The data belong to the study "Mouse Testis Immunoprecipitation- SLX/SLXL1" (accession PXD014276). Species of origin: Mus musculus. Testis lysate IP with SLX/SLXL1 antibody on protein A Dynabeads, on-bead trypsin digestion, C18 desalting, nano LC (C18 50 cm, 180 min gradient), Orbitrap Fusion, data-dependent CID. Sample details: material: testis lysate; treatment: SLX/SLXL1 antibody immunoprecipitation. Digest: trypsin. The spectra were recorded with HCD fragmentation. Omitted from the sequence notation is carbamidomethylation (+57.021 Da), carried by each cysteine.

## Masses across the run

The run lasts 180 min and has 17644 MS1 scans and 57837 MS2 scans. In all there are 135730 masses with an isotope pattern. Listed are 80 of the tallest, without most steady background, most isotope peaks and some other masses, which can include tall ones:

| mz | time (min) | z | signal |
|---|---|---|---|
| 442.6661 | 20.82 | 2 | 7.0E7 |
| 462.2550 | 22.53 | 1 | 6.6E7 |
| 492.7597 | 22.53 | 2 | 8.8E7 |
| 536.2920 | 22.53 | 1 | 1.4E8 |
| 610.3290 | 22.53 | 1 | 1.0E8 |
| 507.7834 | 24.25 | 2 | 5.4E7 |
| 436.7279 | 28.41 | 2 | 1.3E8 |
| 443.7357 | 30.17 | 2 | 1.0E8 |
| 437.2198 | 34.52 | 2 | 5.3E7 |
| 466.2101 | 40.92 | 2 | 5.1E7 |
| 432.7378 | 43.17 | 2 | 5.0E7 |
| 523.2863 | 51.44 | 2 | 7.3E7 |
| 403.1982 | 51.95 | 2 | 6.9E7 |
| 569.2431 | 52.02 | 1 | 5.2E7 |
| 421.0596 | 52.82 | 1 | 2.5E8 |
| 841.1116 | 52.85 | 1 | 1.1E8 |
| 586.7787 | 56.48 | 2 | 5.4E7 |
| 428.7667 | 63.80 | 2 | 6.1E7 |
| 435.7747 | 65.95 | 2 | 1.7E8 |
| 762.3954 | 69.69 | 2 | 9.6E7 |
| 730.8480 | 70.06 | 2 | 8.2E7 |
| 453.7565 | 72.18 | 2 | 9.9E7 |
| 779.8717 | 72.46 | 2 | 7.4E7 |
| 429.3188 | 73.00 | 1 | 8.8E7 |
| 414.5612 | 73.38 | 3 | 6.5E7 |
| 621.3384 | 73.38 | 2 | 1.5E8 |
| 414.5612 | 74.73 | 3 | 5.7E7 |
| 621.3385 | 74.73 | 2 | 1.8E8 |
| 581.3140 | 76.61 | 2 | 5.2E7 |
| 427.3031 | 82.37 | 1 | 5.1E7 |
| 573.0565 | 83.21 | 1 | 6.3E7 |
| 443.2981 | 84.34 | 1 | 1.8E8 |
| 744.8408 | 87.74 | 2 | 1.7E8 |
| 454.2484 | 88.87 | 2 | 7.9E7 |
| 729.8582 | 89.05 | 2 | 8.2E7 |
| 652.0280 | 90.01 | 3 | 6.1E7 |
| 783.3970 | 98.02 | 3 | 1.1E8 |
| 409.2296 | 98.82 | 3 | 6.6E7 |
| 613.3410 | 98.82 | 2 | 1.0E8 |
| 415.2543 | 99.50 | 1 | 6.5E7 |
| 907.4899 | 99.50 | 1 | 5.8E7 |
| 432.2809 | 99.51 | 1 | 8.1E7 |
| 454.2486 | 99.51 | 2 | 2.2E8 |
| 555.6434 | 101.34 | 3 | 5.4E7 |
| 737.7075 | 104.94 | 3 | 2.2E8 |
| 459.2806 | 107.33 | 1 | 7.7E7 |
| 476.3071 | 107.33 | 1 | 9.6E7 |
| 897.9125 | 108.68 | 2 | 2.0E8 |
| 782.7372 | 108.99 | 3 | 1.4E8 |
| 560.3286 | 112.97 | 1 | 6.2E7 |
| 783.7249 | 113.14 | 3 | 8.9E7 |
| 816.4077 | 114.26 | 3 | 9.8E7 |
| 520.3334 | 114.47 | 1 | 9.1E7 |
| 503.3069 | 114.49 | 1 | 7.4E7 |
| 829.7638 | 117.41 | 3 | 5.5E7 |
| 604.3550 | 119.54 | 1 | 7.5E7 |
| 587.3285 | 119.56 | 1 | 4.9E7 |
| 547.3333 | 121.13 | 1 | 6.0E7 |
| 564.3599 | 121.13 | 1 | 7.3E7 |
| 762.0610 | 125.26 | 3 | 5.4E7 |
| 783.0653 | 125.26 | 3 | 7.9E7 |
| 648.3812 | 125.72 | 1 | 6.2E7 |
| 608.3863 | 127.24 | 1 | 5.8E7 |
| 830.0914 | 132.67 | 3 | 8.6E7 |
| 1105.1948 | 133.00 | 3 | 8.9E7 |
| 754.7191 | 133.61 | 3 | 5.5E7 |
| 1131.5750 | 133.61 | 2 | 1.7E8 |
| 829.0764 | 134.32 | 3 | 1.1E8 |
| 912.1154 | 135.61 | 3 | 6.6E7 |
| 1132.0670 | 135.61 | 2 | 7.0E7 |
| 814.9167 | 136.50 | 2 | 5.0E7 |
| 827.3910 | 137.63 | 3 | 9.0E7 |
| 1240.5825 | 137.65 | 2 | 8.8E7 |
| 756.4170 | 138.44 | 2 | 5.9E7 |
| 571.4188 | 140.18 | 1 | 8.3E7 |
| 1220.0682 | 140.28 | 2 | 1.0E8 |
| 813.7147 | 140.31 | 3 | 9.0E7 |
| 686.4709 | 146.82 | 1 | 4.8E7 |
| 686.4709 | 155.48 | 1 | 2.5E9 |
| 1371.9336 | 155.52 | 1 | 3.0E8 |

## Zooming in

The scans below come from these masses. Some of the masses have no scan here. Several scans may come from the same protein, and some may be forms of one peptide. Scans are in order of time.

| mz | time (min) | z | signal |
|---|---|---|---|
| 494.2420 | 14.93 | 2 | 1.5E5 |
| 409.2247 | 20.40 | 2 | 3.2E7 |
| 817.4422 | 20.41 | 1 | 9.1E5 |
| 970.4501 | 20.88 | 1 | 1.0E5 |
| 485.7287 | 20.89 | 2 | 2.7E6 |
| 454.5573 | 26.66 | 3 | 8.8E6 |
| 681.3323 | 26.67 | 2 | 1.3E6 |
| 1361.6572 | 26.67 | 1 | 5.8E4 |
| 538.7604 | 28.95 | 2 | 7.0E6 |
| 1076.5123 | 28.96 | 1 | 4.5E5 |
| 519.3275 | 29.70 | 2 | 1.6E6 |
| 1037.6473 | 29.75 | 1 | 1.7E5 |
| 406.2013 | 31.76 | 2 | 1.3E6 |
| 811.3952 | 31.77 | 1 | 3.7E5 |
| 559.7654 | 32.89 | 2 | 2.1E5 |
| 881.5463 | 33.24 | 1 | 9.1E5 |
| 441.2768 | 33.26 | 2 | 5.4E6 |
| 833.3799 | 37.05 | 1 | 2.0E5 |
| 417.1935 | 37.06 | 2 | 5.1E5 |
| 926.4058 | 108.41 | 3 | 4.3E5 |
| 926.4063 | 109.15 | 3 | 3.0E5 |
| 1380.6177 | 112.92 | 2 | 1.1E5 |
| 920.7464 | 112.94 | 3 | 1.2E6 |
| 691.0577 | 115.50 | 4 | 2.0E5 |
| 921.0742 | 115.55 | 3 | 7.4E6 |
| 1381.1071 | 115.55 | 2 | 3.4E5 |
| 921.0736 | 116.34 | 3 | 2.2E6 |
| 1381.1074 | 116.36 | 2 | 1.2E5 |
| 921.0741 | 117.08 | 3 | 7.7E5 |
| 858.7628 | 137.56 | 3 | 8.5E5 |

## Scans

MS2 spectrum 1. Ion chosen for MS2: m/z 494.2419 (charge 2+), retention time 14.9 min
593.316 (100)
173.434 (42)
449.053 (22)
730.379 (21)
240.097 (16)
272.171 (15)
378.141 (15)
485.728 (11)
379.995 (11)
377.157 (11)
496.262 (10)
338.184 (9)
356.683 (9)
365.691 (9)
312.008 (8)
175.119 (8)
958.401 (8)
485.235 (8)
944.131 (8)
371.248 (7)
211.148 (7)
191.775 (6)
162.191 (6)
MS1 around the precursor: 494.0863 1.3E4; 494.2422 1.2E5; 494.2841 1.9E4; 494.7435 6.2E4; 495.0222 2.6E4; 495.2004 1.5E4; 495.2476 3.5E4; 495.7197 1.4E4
What each peak is:
175.12 → y1 +R
272.17 → y2 +P
496.26 → y4 +SH
593.32 → y5 +P
730.38 → y6 +H
365.69 → y6++
356.68 → y6-H2O++
240.10 → b2-H2O
377.16 → b3-H2O
378.14 → b3-NH3
485.24 → prec-H2O++
485.73 → prec-NH3++
Candidates, best first: {"QEHPSHPR": 0.99}

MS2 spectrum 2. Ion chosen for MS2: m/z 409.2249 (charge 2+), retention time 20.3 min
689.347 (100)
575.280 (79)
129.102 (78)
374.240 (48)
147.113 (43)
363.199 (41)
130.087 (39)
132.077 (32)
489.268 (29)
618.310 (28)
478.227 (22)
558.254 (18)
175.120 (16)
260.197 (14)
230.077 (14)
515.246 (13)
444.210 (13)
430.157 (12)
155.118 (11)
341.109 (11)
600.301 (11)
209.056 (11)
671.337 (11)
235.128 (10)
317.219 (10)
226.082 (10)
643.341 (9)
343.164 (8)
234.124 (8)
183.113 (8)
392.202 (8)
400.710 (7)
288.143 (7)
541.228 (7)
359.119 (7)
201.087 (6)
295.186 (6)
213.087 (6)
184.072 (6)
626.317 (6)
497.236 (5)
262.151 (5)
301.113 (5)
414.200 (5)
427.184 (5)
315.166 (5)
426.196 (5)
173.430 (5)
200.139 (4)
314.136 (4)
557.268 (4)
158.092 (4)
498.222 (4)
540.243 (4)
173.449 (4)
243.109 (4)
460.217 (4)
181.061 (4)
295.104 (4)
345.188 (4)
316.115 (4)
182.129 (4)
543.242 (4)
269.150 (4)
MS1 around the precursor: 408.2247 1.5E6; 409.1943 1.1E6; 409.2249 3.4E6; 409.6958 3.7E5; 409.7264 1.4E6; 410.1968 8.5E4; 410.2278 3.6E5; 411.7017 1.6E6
What each peak is:
147.11 → y1 +K
260.20 → y2 +L
317.22 → y3 +G
374.24 → y4 +G
489.27 → y5 +D
618.31 → y6 +E
689.35 → y7 +A
200.14 → b2 +KA
444.21 → b4 +ED
558.25 → b6 +GG
671.34 → b7 +L
129.10 → y1-H2O
130.09 → y1-NH3
600.30 → y6-H2O
182.13 → b2-H2O
183.11 → b2-NH3
426.20 → b4-H2O
427.18 → b4-NH3
540.24 → b6-H2O
541.23 → b6-NH3
643.34 → a7
400.71 → prec-NH3++
201.09 → internal AE
230.08 → internal DGG
316.12 → internal AED
343.16 → internal DGGL
359.12 → internal EDGG
Candidates, best first: {"KAEDGGLK": 0.99}

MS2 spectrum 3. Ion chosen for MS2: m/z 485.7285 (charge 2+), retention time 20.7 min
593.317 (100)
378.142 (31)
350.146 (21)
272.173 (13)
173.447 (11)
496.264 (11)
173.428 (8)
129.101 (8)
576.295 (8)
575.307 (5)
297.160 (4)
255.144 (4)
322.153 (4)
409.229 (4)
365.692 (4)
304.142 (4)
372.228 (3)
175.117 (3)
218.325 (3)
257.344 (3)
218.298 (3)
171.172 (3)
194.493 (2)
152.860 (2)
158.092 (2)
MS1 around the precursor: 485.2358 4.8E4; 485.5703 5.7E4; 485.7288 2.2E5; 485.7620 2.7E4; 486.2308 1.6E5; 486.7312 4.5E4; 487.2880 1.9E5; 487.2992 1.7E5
Relative to scan 1, this peptide measures about 17.03 Da lighter. Recurring here: scan 1's y1, y2, y4, y5 and y6++.
What each peak is:
175.12 → y1 +R
272.17 → y2 +P
409.23 → y3 +H
496.26 → y4 +S
593.32 → y5 +P
297.16 → y5++
365.69 → y6++ +H
378.14 → b3 +(-17.03)-QEH
350.15 → b6++ +PSH
158.09 → y1-NH3
255.14 → y2-NH3
575.31 → y5-H2O
576.30 → y5-NH3
304.14 → internal HPS-H2O
322.15 → internal HPS
Candidates, best first: {"(-17.03)-QEHPSHPR": 0.99}

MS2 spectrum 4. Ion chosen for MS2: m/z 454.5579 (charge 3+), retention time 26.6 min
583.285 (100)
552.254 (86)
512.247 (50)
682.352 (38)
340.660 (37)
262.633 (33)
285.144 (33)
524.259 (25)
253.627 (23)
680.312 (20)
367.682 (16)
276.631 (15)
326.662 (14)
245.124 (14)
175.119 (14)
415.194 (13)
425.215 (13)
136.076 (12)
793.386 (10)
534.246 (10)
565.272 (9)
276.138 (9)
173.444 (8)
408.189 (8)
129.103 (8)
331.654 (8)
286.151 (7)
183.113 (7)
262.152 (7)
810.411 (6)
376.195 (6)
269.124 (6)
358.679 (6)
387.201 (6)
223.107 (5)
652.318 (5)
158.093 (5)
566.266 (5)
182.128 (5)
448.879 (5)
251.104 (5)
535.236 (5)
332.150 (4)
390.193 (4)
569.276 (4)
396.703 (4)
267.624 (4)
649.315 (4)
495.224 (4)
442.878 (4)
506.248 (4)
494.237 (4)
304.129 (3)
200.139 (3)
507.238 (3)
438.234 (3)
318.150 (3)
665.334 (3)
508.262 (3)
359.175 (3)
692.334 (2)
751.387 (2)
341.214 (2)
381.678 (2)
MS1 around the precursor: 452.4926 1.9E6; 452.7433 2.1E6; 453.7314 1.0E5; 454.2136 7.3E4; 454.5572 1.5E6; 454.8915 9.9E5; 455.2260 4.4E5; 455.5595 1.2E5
What each peak is:
175.12 → y1 +R
262.15 → y2 +S
425.22 → y3 +Y
512.25 → y4 +S
583.29 → y5 +A
682.35 → y6 +V
810.41 → y7 +Q
286.15 → b2 +ER
415.19 → b3 +E
552.25 → b4 +H
276.63 → b4++
680.31 → b5 +Q
340.66 → b5++
390.19 → b6++ +V
158.09 → y1-NH3
245.12 → y2-NH3
408.19 → y3-NH3
494.24 → y4-H2O
495.22 → y4-NH3
565.27 → y5-H2O
793.39 → y7-NH3
396.70 → y7-H2O++
269.12 → b2-NH3
534.25 → b4-H2O
267.62 → b4-H2O++
331.65 → b5-H2O++
332.15 → b5-NH3++
381.68 → b6-NH3++
387.20 → a3
524.26 → a4
652.32 → a5
448.88 → prec-NH3+++
223.11 → internal SY-CO
251.10 → internal SY
136.08 → imm(Y)
Candidates, best first: {"EREHQVASYSR": 0.99}

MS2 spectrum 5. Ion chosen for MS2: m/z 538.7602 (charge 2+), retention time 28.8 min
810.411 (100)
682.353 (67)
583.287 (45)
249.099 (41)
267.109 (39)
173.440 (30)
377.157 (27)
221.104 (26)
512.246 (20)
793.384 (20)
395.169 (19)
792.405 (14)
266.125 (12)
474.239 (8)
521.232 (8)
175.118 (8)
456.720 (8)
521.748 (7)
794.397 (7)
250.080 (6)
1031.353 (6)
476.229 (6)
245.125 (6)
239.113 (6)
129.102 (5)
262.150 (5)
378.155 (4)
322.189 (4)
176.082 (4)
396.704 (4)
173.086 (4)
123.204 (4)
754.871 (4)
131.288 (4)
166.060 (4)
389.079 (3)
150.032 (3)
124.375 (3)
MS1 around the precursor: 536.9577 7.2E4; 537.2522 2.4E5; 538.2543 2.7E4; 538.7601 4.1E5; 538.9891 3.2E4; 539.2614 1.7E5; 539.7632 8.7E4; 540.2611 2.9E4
Compared with scan 4, this peptide measures about 285.15 Da lighter. Shared peaks include scan 4's y1, y2, y4, y5, y6 and y7. Moved by the same mass: that scan's b4 to 267.11 (b2 here), b5 to 395.17 (b3 here).
What each peak is:
175.12 → y1 +R
262.15 → y2 +S
512.25 → y4 +SY
583.29 → y5 +A
682.35 → y6 +V
810.41 → y7 +Q
474.24 → y8++ +H
267.11 → b2 +EH
395.17 → b3 +Q
245.13 → y2-NH3
792.41 → y7-H2O
793.38 → y7-NH3
396.70 → y7-H2O++
249.10 → b2-H2O
377.16 → b3-H2O
476.23 → b4-H2O
239.11 → a2
266.13 → internal HQ
Candidates, best first: {"EHQVASYSR": 0.99}

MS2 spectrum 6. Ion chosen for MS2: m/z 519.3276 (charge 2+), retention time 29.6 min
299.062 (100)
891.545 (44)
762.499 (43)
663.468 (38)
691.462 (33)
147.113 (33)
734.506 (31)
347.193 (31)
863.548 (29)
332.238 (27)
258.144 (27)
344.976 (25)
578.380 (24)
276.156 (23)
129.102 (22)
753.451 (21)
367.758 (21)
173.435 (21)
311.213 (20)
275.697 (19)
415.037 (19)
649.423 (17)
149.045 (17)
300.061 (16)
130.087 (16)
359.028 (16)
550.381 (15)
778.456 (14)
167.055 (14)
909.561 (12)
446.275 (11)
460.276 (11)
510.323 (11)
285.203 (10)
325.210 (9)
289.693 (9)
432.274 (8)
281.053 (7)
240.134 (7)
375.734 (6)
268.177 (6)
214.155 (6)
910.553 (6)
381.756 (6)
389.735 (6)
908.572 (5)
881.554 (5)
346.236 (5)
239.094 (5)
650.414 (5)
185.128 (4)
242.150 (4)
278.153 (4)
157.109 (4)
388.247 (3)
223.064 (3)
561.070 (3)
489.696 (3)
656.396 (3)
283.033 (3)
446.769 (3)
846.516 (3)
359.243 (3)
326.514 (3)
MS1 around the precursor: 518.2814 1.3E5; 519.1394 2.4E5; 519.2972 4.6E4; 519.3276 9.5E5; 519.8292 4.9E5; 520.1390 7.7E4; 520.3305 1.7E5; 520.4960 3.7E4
What each peak is:
147.11 → y1 +K
276.16 → y2 +E
347.19 → y3 +A
460.28 → y4 +I
656.40 → y6 +PV
753.45 → y7 +P
881.55 → y8 +K
285.20 → b2 +RK
578.38 → b5 +PPV
289.69 → b5++
691.46 → b6 +I
346.24 → b6++
762.50 → b7 +A
381.76 → b7++
891.55 → b8 +E
446.28 → b8++
129.10 → y1-H2O
130.09 → y1-NH3
258.14 → y2-H2O
432.27 → y8-H2O++
268.18 → b2-NH3
550.38 → a5
663.47 → a6
734.51 → a7
863.55 → a8
510.32 → prec-H2O++
185.13 → internal IA
Candidates, best first: {"RKPPVIAEK": 0.99}

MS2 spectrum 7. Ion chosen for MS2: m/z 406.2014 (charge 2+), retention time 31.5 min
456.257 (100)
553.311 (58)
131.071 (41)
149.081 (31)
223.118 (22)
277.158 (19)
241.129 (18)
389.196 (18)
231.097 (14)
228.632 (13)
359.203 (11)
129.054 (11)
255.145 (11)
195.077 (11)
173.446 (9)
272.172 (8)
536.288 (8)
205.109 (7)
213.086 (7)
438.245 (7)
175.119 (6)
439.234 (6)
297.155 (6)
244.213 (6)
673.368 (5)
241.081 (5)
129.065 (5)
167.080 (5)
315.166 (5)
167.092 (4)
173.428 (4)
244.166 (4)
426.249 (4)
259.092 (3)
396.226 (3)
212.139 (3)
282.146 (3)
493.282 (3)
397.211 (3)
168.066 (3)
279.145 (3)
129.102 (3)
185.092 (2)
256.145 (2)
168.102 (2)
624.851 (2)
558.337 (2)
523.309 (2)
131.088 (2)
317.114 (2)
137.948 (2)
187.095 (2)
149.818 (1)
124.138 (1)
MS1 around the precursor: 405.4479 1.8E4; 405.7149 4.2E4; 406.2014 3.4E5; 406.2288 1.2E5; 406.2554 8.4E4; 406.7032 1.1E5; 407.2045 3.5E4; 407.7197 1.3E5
What each peak is:
175.12 → y1 +R
272.17 → y2 +P
359.20 → y3 +S
456.26 → y4 +P
228.63 → y4++
553.31 → y5 +P
277.16 → y5++
259.09 → b2 +EE
255.15 → y2-NH3
438.25 → y4-H2O
439.23 → y4-NH3
536.29 → y5-NH3
241.08 → b2-H2O
231.10 → a2
167.08 → internal PS-H2O
185.09 → internal PS
282.15 → internal PPS
Candidates, best first: {"EEPPSPR": 0.98}

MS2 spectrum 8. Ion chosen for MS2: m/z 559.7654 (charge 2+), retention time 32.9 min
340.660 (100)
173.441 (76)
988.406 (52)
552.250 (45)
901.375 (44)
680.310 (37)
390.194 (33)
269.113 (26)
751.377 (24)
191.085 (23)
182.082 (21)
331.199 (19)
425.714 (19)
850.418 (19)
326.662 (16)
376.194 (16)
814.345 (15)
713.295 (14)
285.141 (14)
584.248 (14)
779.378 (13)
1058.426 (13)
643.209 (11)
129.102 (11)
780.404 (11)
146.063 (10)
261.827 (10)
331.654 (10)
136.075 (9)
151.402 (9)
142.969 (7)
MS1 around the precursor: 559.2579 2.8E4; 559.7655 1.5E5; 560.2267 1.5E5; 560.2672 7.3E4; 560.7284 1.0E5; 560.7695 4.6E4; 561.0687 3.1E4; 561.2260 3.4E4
Against scan 4, this peptide measures about 243.14 Da lighter. Recurring here: that scan's b4, b5, b5++ and b6++. Shifted by that mass: scan 4's y3 to 182.08 (y1 here), y4 to 269.11 (y2 here).
What each peak is:
182.08 → y1 +Y
269.11 → y2 +S
552.25 → b4
680.31 → b5 +Q
340.66 → b5++
779.38 → b6 +V
390.19 → b6++
850.42 → b7 +A
425.71 → b7++
331.65 → b5-H2O++
136.08 → imm(Y)
Candidates, best first: {"EREHQVASY": 0.99}

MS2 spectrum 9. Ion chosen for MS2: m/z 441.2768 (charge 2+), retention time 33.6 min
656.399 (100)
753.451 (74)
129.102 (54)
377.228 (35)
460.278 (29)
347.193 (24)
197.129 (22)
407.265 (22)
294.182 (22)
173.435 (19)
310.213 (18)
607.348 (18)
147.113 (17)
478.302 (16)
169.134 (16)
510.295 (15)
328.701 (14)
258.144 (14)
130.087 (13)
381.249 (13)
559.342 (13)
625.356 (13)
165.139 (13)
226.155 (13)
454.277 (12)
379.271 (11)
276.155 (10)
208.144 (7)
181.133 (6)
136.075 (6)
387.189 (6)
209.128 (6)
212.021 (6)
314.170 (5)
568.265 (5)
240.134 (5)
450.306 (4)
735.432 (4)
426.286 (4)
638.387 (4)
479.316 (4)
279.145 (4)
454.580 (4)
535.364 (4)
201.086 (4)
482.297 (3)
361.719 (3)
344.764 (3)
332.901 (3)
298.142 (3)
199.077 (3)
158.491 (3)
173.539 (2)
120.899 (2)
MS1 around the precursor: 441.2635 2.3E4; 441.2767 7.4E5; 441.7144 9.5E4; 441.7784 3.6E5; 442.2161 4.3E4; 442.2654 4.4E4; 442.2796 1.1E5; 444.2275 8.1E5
Relative to scan 6, this peptide measures about 156.10 Da lighter. The peaks in common include scan 6's y1, y2, y3, y4, y6 and y7. Shifted by that mass: scan 6's b6 to 535.36 (b5 here), b8 to 735.43 (b7 here).
What each peak is:
147.11 → y1 +K
276.16 → y2 +E
347.19 → y3 +A
460.28 → y4 +I
559.34 → y5 +V
656.40 → y6 +P
328.70 → y6++
753.45 → y7 +P
377.23 → y7++
226.16 → b2 +KP
535.36 → b5 +PVI
735.43 → b7 +AE
129.10 → y1-H2O
130.09 → y1-NH3
258.14 → y2-H2O
638.39 → y6-H2O
208.14 → b2-H2O
209.13 → b2-NH3
169.13 → internal PV-CO
197.13 → internal PV
201.09 → internal AE
294.18 → internal PPV
310.21 → internal PVI
314.17 → internal IAE
381.25 → internal PVIA
407.27 → internal PPVI
478.30 → internal PPVIA
510.30 → internal PVIAE
607.35 → internal PPVIAE
Candidates, best first: {"KPPVIAEK": 0.99}

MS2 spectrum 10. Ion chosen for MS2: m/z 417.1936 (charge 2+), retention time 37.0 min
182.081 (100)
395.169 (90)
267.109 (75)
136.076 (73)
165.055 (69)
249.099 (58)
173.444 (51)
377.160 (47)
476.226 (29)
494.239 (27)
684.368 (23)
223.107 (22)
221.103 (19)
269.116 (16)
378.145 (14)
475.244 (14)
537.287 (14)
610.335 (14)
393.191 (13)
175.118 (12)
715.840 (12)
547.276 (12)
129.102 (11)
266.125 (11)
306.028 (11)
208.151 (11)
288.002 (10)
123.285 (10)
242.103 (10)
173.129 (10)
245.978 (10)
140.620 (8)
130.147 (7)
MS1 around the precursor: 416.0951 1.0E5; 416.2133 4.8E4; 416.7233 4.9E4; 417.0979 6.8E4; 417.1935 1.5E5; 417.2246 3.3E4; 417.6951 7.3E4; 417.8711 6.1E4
Relative to scan 5, the neutral mass is about 243.13 Da lighter. Shared peaks include that scan's b2 and b3. Shifted by that mass: that scan's y4 to 269.12 (y2 here).
What each peak is:
182.08 → y1 +Y
269.12 → y2 +S
267.11 → b2 +EH
395.17 → b3 +Q
494.24 → b4 +V
249.10 → b2-H2O
377.16 → b3-H2O
378.15 → b3-NH3
476.23 → b4-H2O
266.13 → internal HQ
136.08 → imm(Y)
Candidates, best first: {"EHQVASY": 0.98}

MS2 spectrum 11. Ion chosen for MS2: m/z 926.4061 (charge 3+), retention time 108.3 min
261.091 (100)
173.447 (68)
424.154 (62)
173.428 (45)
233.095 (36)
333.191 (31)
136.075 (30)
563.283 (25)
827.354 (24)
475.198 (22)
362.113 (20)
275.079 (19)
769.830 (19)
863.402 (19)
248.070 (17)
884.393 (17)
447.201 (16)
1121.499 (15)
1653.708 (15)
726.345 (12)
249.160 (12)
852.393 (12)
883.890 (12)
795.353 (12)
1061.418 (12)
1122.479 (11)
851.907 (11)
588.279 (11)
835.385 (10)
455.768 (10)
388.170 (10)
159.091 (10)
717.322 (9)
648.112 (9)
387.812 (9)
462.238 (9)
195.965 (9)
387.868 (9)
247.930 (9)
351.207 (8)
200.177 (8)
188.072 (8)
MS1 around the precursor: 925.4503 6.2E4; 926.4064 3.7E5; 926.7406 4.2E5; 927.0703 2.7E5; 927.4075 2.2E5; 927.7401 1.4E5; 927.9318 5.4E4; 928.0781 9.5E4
What each peak is:
333.19 → y2 +WK
462.24 → y3 +E
563.28 → y4 +T
726.35 → y5 +Y
863.40 → y6 +H
769.83 → y12++
1653.71 → y13 +N(+0.98)
827.35 → y13++
883.89 → y14++ +L
261.09 → b2 +ME
424.15 → b3 +Y
795.35 → y13-CH4SO++
233.10 → a2
248.07 → internal SC
275.08 → internal CN
362.11 → internal SCN
475.20 → internal LSCN
136.08 → imm(Y)
159.09 → imm(W)
884.39 → y14++ 13C
Candidates, best first: {"MEYLSCNILN(+0.98)GNTQQM(+15.99)HYTEWK": 0.85, "anything else": 0.15}

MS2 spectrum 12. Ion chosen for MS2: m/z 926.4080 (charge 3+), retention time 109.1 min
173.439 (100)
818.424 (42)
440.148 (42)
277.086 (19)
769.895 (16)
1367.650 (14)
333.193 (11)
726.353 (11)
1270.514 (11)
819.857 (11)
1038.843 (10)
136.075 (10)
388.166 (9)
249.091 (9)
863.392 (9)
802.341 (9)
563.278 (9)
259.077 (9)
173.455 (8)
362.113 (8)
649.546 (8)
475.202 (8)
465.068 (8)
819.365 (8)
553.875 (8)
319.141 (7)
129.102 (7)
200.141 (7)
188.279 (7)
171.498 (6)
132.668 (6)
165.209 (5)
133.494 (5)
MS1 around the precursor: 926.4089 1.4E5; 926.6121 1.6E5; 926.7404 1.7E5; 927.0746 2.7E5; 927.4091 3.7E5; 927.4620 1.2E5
The same precursor as scan 11. A modification may sit on another residue here, which would move the fragments between the two sites. Shared peaks include that scan's y2, y4, y5 and y6.
What each peak is:
333.19 → y2 +WK
563.28 → y4 +TE
726.35 → y5 +Y
863.39 → y6 +H
819.37 → y13++
277.09 → b2 +M(+15.99)E
440.15 → b3 +Y
129.10 → y1-H2O
259.08 → b2-H2O
249.09 → a2
362.11 → internal SCN
388.17 → internal CNI
475.20 → internal LSCN
136.08 → imm(Y)
Candidates, best first: {"M(+15.99)EYLSCNILN(+0.98)GNTQQMHYTEWK": 0.65, "M(+15.99)EYLSCNILNGN(+0.98)TQQMHYTEWK": 0.10, "M(+15.99)EYLSCN(+0.98)ILNGNTQQMHYTEWK": 0.05, "anything else": 0.20}

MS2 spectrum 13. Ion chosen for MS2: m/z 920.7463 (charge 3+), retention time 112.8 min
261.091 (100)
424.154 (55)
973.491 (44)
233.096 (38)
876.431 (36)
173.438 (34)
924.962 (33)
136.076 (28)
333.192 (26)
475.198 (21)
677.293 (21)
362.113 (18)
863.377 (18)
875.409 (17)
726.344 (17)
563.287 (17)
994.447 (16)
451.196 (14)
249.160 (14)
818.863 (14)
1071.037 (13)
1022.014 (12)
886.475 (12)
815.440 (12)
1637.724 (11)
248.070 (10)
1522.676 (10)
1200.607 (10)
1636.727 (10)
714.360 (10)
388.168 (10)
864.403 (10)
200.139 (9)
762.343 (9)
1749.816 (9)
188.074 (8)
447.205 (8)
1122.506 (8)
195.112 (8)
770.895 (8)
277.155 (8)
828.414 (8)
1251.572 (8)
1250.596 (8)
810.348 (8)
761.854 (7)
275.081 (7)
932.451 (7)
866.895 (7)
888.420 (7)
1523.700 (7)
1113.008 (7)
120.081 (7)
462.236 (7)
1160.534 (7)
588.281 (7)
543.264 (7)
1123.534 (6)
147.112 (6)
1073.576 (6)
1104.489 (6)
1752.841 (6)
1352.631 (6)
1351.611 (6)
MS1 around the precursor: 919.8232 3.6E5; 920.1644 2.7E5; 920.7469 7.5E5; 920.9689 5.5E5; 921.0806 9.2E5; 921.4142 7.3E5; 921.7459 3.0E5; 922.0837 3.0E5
Compared with scan 11, the neutral mass is about 16.98 Da lighter. The peaks in common include scan 11's b2, b3, y2, y3, y4 and y5. Shifted by that mass, divided by the ion's charge: scan 11's y13 to 1636.73, y13++ to 818.86, y14++ to 875.41.
What each peak is:
147.11 → y1 +K
333.19 → y2 +W
462.24 → y3 +E
563.29 → y4 +T
726.34 → y5 +Y
994.45 → y7 +MH
1122.51 → y8 +Q
1351.61 → y10 +TQ
1522.68 → y12 +GN
761.85 → y12++
1636.73 → y13 +N
818.86 → y13++
1749.82 → y14 +L
875.41 → y14++
1250.60 → y20++
261.09 → b2 +ME
424.15 → b3 +Y
1104.49 → y8-H2O
810.35 → y13-NH3++
866.90 → y14-NH3++
1160.53 → y19-NH3++
233.10 → a2
248.07 → internal SC
249.16 → internal YL-CO
275.08 → internal CN
277.16 → internal YL
362.11 → internal SCN
388.17 → internal CNI
475.20 → internal LSCN
136.08 → imm(Y)
1637.72 → y13 13C
Candidates, best first: {"MEYLSCNILNGNTQQMHYTEWK": 0.99}

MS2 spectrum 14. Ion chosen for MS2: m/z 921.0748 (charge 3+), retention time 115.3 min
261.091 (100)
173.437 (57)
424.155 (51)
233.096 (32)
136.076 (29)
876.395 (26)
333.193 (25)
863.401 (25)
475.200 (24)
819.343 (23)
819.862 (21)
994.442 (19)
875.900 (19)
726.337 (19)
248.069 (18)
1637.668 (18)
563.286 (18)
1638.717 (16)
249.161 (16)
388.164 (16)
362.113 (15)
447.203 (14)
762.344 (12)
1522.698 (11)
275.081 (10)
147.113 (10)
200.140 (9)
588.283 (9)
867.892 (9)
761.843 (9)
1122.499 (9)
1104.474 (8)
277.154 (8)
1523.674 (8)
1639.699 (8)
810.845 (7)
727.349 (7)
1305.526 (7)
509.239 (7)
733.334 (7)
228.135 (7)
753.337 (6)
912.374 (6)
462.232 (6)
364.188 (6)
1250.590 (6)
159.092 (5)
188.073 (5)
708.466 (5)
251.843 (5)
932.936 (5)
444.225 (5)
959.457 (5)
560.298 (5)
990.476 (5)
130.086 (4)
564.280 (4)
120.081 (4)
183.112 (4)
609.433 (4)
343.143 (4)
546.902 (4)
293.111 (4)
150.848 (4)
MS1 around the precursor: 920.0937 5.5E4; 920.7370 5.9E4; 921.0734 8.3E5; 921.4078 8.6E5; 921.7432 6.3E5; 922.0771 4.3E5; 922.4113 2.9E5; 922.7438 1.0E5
Against scan 13, the neutral mass is about 0.99 Da heavier. Shared peaks include that scan's y2, y3, y4, y5, y7, y8, y12 and y12++. Shifted by that mass, divided by the ion's charge: that scan's y13++ to 819.34, y14++ to 875.90.
What each peak is:
147.11 → y1 +K
333.19 → y2 +W
462.23 → y3 +E
563.29 → y4 +T
726.34 → y5 +Y
863.40 → y6 +H
994.44 → y7 +M
1122.50 → y8 +Q
733.33 → y11++ +NTQ
1522.70 → y12 +G
761.84 → y12++
819.34 → y13++ +N(+0.98)
875.90 → y14++ +L
261.09 → b2 +ME
424.16 → b3 +Y
1639.70 → b14
130.09 → y1-NH3
444.23 → y3-H2O
1104.47 → y8-H2O
753.34 → y12-NH3++
810.85 → y13-NH3++
233.10 → a2
200.14 → internal NI-CO
228.14 → internal NI
248.07 → internal SC
249.16 → internal YL-CO
275.08 → internal CN
277.15 → internal YL
293.11 → internal EY
362.11 → internal SCN
364.19 → internal YLS
388.16 → internal CNI
475.20 → internal LSCN
136.08 → imm(Y)
159.09 → imm(W)
762.34 → y12++ 13C
876.40 → y14++ 13C
Candidates, best first: {"MEYLSCNILN(+0.98)GNTQQMHYTEWK": 0.95}

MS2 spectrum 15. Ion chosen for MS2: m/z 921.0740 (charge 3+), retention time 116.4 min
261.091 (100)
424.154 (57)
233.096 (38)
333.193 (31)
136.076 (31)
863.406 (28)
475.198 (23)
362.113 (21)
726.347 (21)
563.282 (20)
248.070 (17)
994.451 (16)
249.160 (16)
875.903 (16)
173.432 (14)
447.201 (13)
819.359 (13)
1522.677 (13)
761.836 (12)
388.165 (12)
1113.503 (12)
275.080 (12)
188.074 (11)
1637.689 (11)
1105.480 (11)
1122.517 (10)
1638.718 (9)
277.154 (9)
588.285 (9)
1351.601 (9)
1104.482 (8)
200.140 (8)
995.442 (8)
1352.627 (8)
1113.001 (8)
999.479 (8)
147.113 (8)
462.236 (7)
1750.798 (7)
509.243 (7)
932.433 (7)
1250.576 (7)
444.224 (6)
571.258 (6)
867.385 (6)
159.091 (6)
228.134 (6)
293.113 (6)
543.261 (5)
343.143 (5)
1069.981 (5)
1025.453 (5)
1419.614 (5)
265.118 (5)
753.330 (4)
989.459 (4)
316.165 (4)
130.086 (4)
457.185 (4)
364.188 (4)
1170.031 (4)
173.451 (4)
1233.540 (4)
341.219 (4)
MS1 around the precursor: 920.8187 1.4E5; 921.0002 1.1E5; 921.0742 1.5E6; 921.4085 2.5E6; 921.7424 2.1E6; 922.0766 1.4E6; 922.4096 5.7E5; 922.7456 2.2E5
The same precursor as scan 14. The peaks in common include scan 14's y5, y6, y7, y8, y12, y12++, y13++ and y14++.
What each peak is:
147.11 → y1 +K
333.19 → y2 +W
462.24 → y3 +E
563.28 → y4 +T
726.35 → y5 +Y
863.41 → y6 +H
994.45 → y7 +M
1122.52 → y8 +Q
1250.58 → y9 +Q
1351.60 → y10 +T
1522.68 → y12 +GN
761.84 → y12++
1637.69 → y13 +N(+0.98)
819.36 → y13++
1750.80 → y14 +L
875.90 → y14++
932.43 → y15++ +I
989.46 → y16++ +N
1113.00 → y18++ +SC
261.09 → b2 +ME
424.15 → b3 +Y
130.09 → y1-NH3
316.17 → y2-NH3
444.22 → y3-H2O
1104.48 → y8-H2O
1105.48 → y8-NH3
1233.54 → y9-NH3
753.33 → y12-NH3++
867.39 → y14-NH3++
233.10 → a2
200.14 → internal NI-CO
228.13 → internal NI
248.07 → internal SC
249.16 → internal YL-CO
265.12 → internal YT
275.08 → internal CN
277.15 → internal YL
293.11 → internal EY
341.22 → internal NIL
362.11 → internal SCN
364.19 → internal YLS
388.17 → internal CNI
475.20 → internal LSCN
136.08 → imm(Y)
159.09 → imm(W)
1113.50 → y18++ 13C
Candidates, best first: {"MEYLSCNILN(+0.98)GNTQQMHYTEWK": 0.99}

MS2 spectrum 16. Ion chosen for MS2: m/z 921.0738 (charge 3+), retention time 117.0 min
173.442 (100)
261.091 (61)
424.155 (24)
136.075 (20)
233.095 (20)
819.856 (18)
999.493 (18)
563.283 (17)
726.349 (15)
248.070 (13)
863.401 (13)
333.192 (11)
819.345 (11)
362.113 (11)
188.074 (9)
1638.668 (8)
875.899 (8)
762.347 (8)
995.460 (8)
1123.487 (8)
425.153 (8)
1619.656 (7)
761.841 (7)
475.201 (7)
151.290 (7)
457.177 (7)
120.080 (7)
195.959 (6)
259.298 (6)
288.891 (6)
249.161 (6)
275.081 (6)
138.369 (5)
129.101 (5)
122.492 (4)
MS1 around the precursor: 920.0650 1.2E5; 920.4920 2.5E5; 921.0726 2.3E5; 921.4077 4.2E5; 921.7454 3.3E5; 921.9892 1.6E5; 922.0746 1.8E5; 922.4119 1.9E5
Same precursor as scan 15. Recurring here: scan 15's b3, y2, y4, y5, y6, y12++, y13++ and y14++.
What each peak is:
333.19 → y2 +WK
563.28 → y4 +TE
726.35 → y5 +Y
863.40 → y6 +H
761.84 → y12++
819.35 → y13++ +N(+0.98)
875.90 → y14++ +L
261.09 → b2 +ME
424.16 → b3 +Y
129.10 → y1-H2O
233.10 → a2
248.07 → internal SC
275.08 → internal CN
362.11 → internal SCN
475.20 → internal LSCN
136.08 → imm(Y)
762.35 → y12++ 13C
Candidates, best first: {"MEYLSCNILN(+0.98)GNTQQMHYTEWK": 0.75, "MEYLSCNILNGNTQQ(+0.98)MHYTEWK": 0.10, "anything else": 0.15}
Localization is not certain.

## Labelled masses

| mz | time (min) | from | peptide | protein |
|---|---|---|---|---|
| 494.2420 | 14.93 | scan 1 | QEHPSHPR | Rpgrip1 |
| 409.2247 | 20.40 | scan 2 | KAEDGGLK | Rpgrip1 |
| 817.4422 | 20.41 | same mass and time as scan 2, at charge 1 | KAEDGGLK | Rpgrip1 |
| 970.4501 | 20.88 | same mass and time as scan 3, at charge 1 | (-17.03)-QEHPSHPR | Rpgrip1 |
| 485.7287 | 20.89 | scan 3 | (-17.03)-QEHPSHPR | Rpgrip1 |
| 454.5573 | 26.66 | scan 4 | EREHQVASYSR | Rpgrip1 |
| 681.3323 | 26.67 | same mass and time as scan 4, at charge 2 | EREHQVASYSR | Rpgrip1 |
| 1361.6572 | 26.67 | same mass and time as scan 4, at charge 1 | EREHQVASYSR | Rpgrip1 |
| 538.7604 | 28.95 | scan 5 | EHQVASYSR | Rpgrip1 |
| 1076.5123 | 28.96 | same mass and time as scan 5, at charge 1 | EHQVASYSR | Rpgrip1 |
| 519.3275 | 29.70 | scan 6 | RKPPVIAEK | Rpgrip1 |
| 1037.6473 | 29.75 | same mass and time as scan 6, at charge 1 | RKPPVIAEK | Rpgrip1 |
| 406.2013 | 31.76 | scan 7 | EEPPSPR | Rpgrip1 |
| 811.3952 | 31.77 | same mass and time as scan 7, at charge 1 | EEPPSPR | Rpgrip1 |
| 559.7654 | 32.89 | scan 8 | EREHQVASY | Rpgrip1 |
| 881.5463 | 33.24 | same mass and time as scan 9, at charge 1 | KPPVIAEK | Rpgrip1 |
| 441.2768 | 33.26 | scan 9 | KPPVIAEK | Rpgrip1 |
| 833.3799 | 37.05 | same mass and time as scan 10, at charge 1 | EHQVASY | Rpgrip1 |
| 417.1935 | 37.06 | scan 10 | EHQVASY | Rpgrip1 |
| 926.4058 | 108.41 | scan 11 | MEYLSCNILN(+0.98)GNTQQM(+15.99)HYTEWK | Rpgrip1 |
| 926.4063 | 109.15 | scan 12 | M(+15.99)EYLSCNILN(+0.98)GNTQQMHYTEWK (uncertain) | Rpgrip1, if the peptide is right |
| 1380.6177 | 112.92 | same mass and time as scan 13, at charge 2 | MEYLSCNILNGNTQQMHYTEWK | Rpgrip1 |
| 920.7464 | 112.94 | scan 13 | MEYLSCNILNGNTQQMHYTEWK | Rpgrip1 |
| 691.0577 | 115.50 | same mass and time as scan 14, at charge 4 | MEYLSCNILN(+0.98)GNTQQMHYTEWK | Rpgrip1 |
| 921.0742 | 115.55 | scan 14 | MEYLSCNILN(+0.98)GNTQQMHYTEWK | Rpgrip1 |
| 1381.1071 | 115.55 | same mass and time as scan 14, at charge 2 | MEYLSCNILN(+0.98)GNTQQMHYTEWK | Rpgrip1 |
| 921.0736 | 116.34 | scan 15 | MEYLSCNILN(+0.98)GNTQQMHYTEWK | Rpgrip1 |
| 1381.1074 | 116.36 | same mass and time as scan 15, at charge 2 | MEYLSCNILN(+0.98)GNTQQMHYTEWK | Rpgrip1 |
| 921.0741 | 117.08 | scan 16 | MEYLSCNILN(+0.98)GNTQQMHYTEWK (site uncertain) | Rpgrip1 |
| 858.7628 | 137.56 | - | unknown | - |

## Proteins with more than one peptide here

- Scans 1, 2, 3, 4, 5, 6, 7, 8, 9, 10, 11, 13, 14, 15 and 16: 10 peptides of X-linked retinitis pigmentosa GTPase regulator-interacting protein 1 (Rpgrip1, Q9EPQ2). These scans cover residues 1025-1033, 1035-1045, 1060-1081, 1087-1094, 1100-1106 and 1111-1118 of its 1331 residues. Scan 12 may belong here too.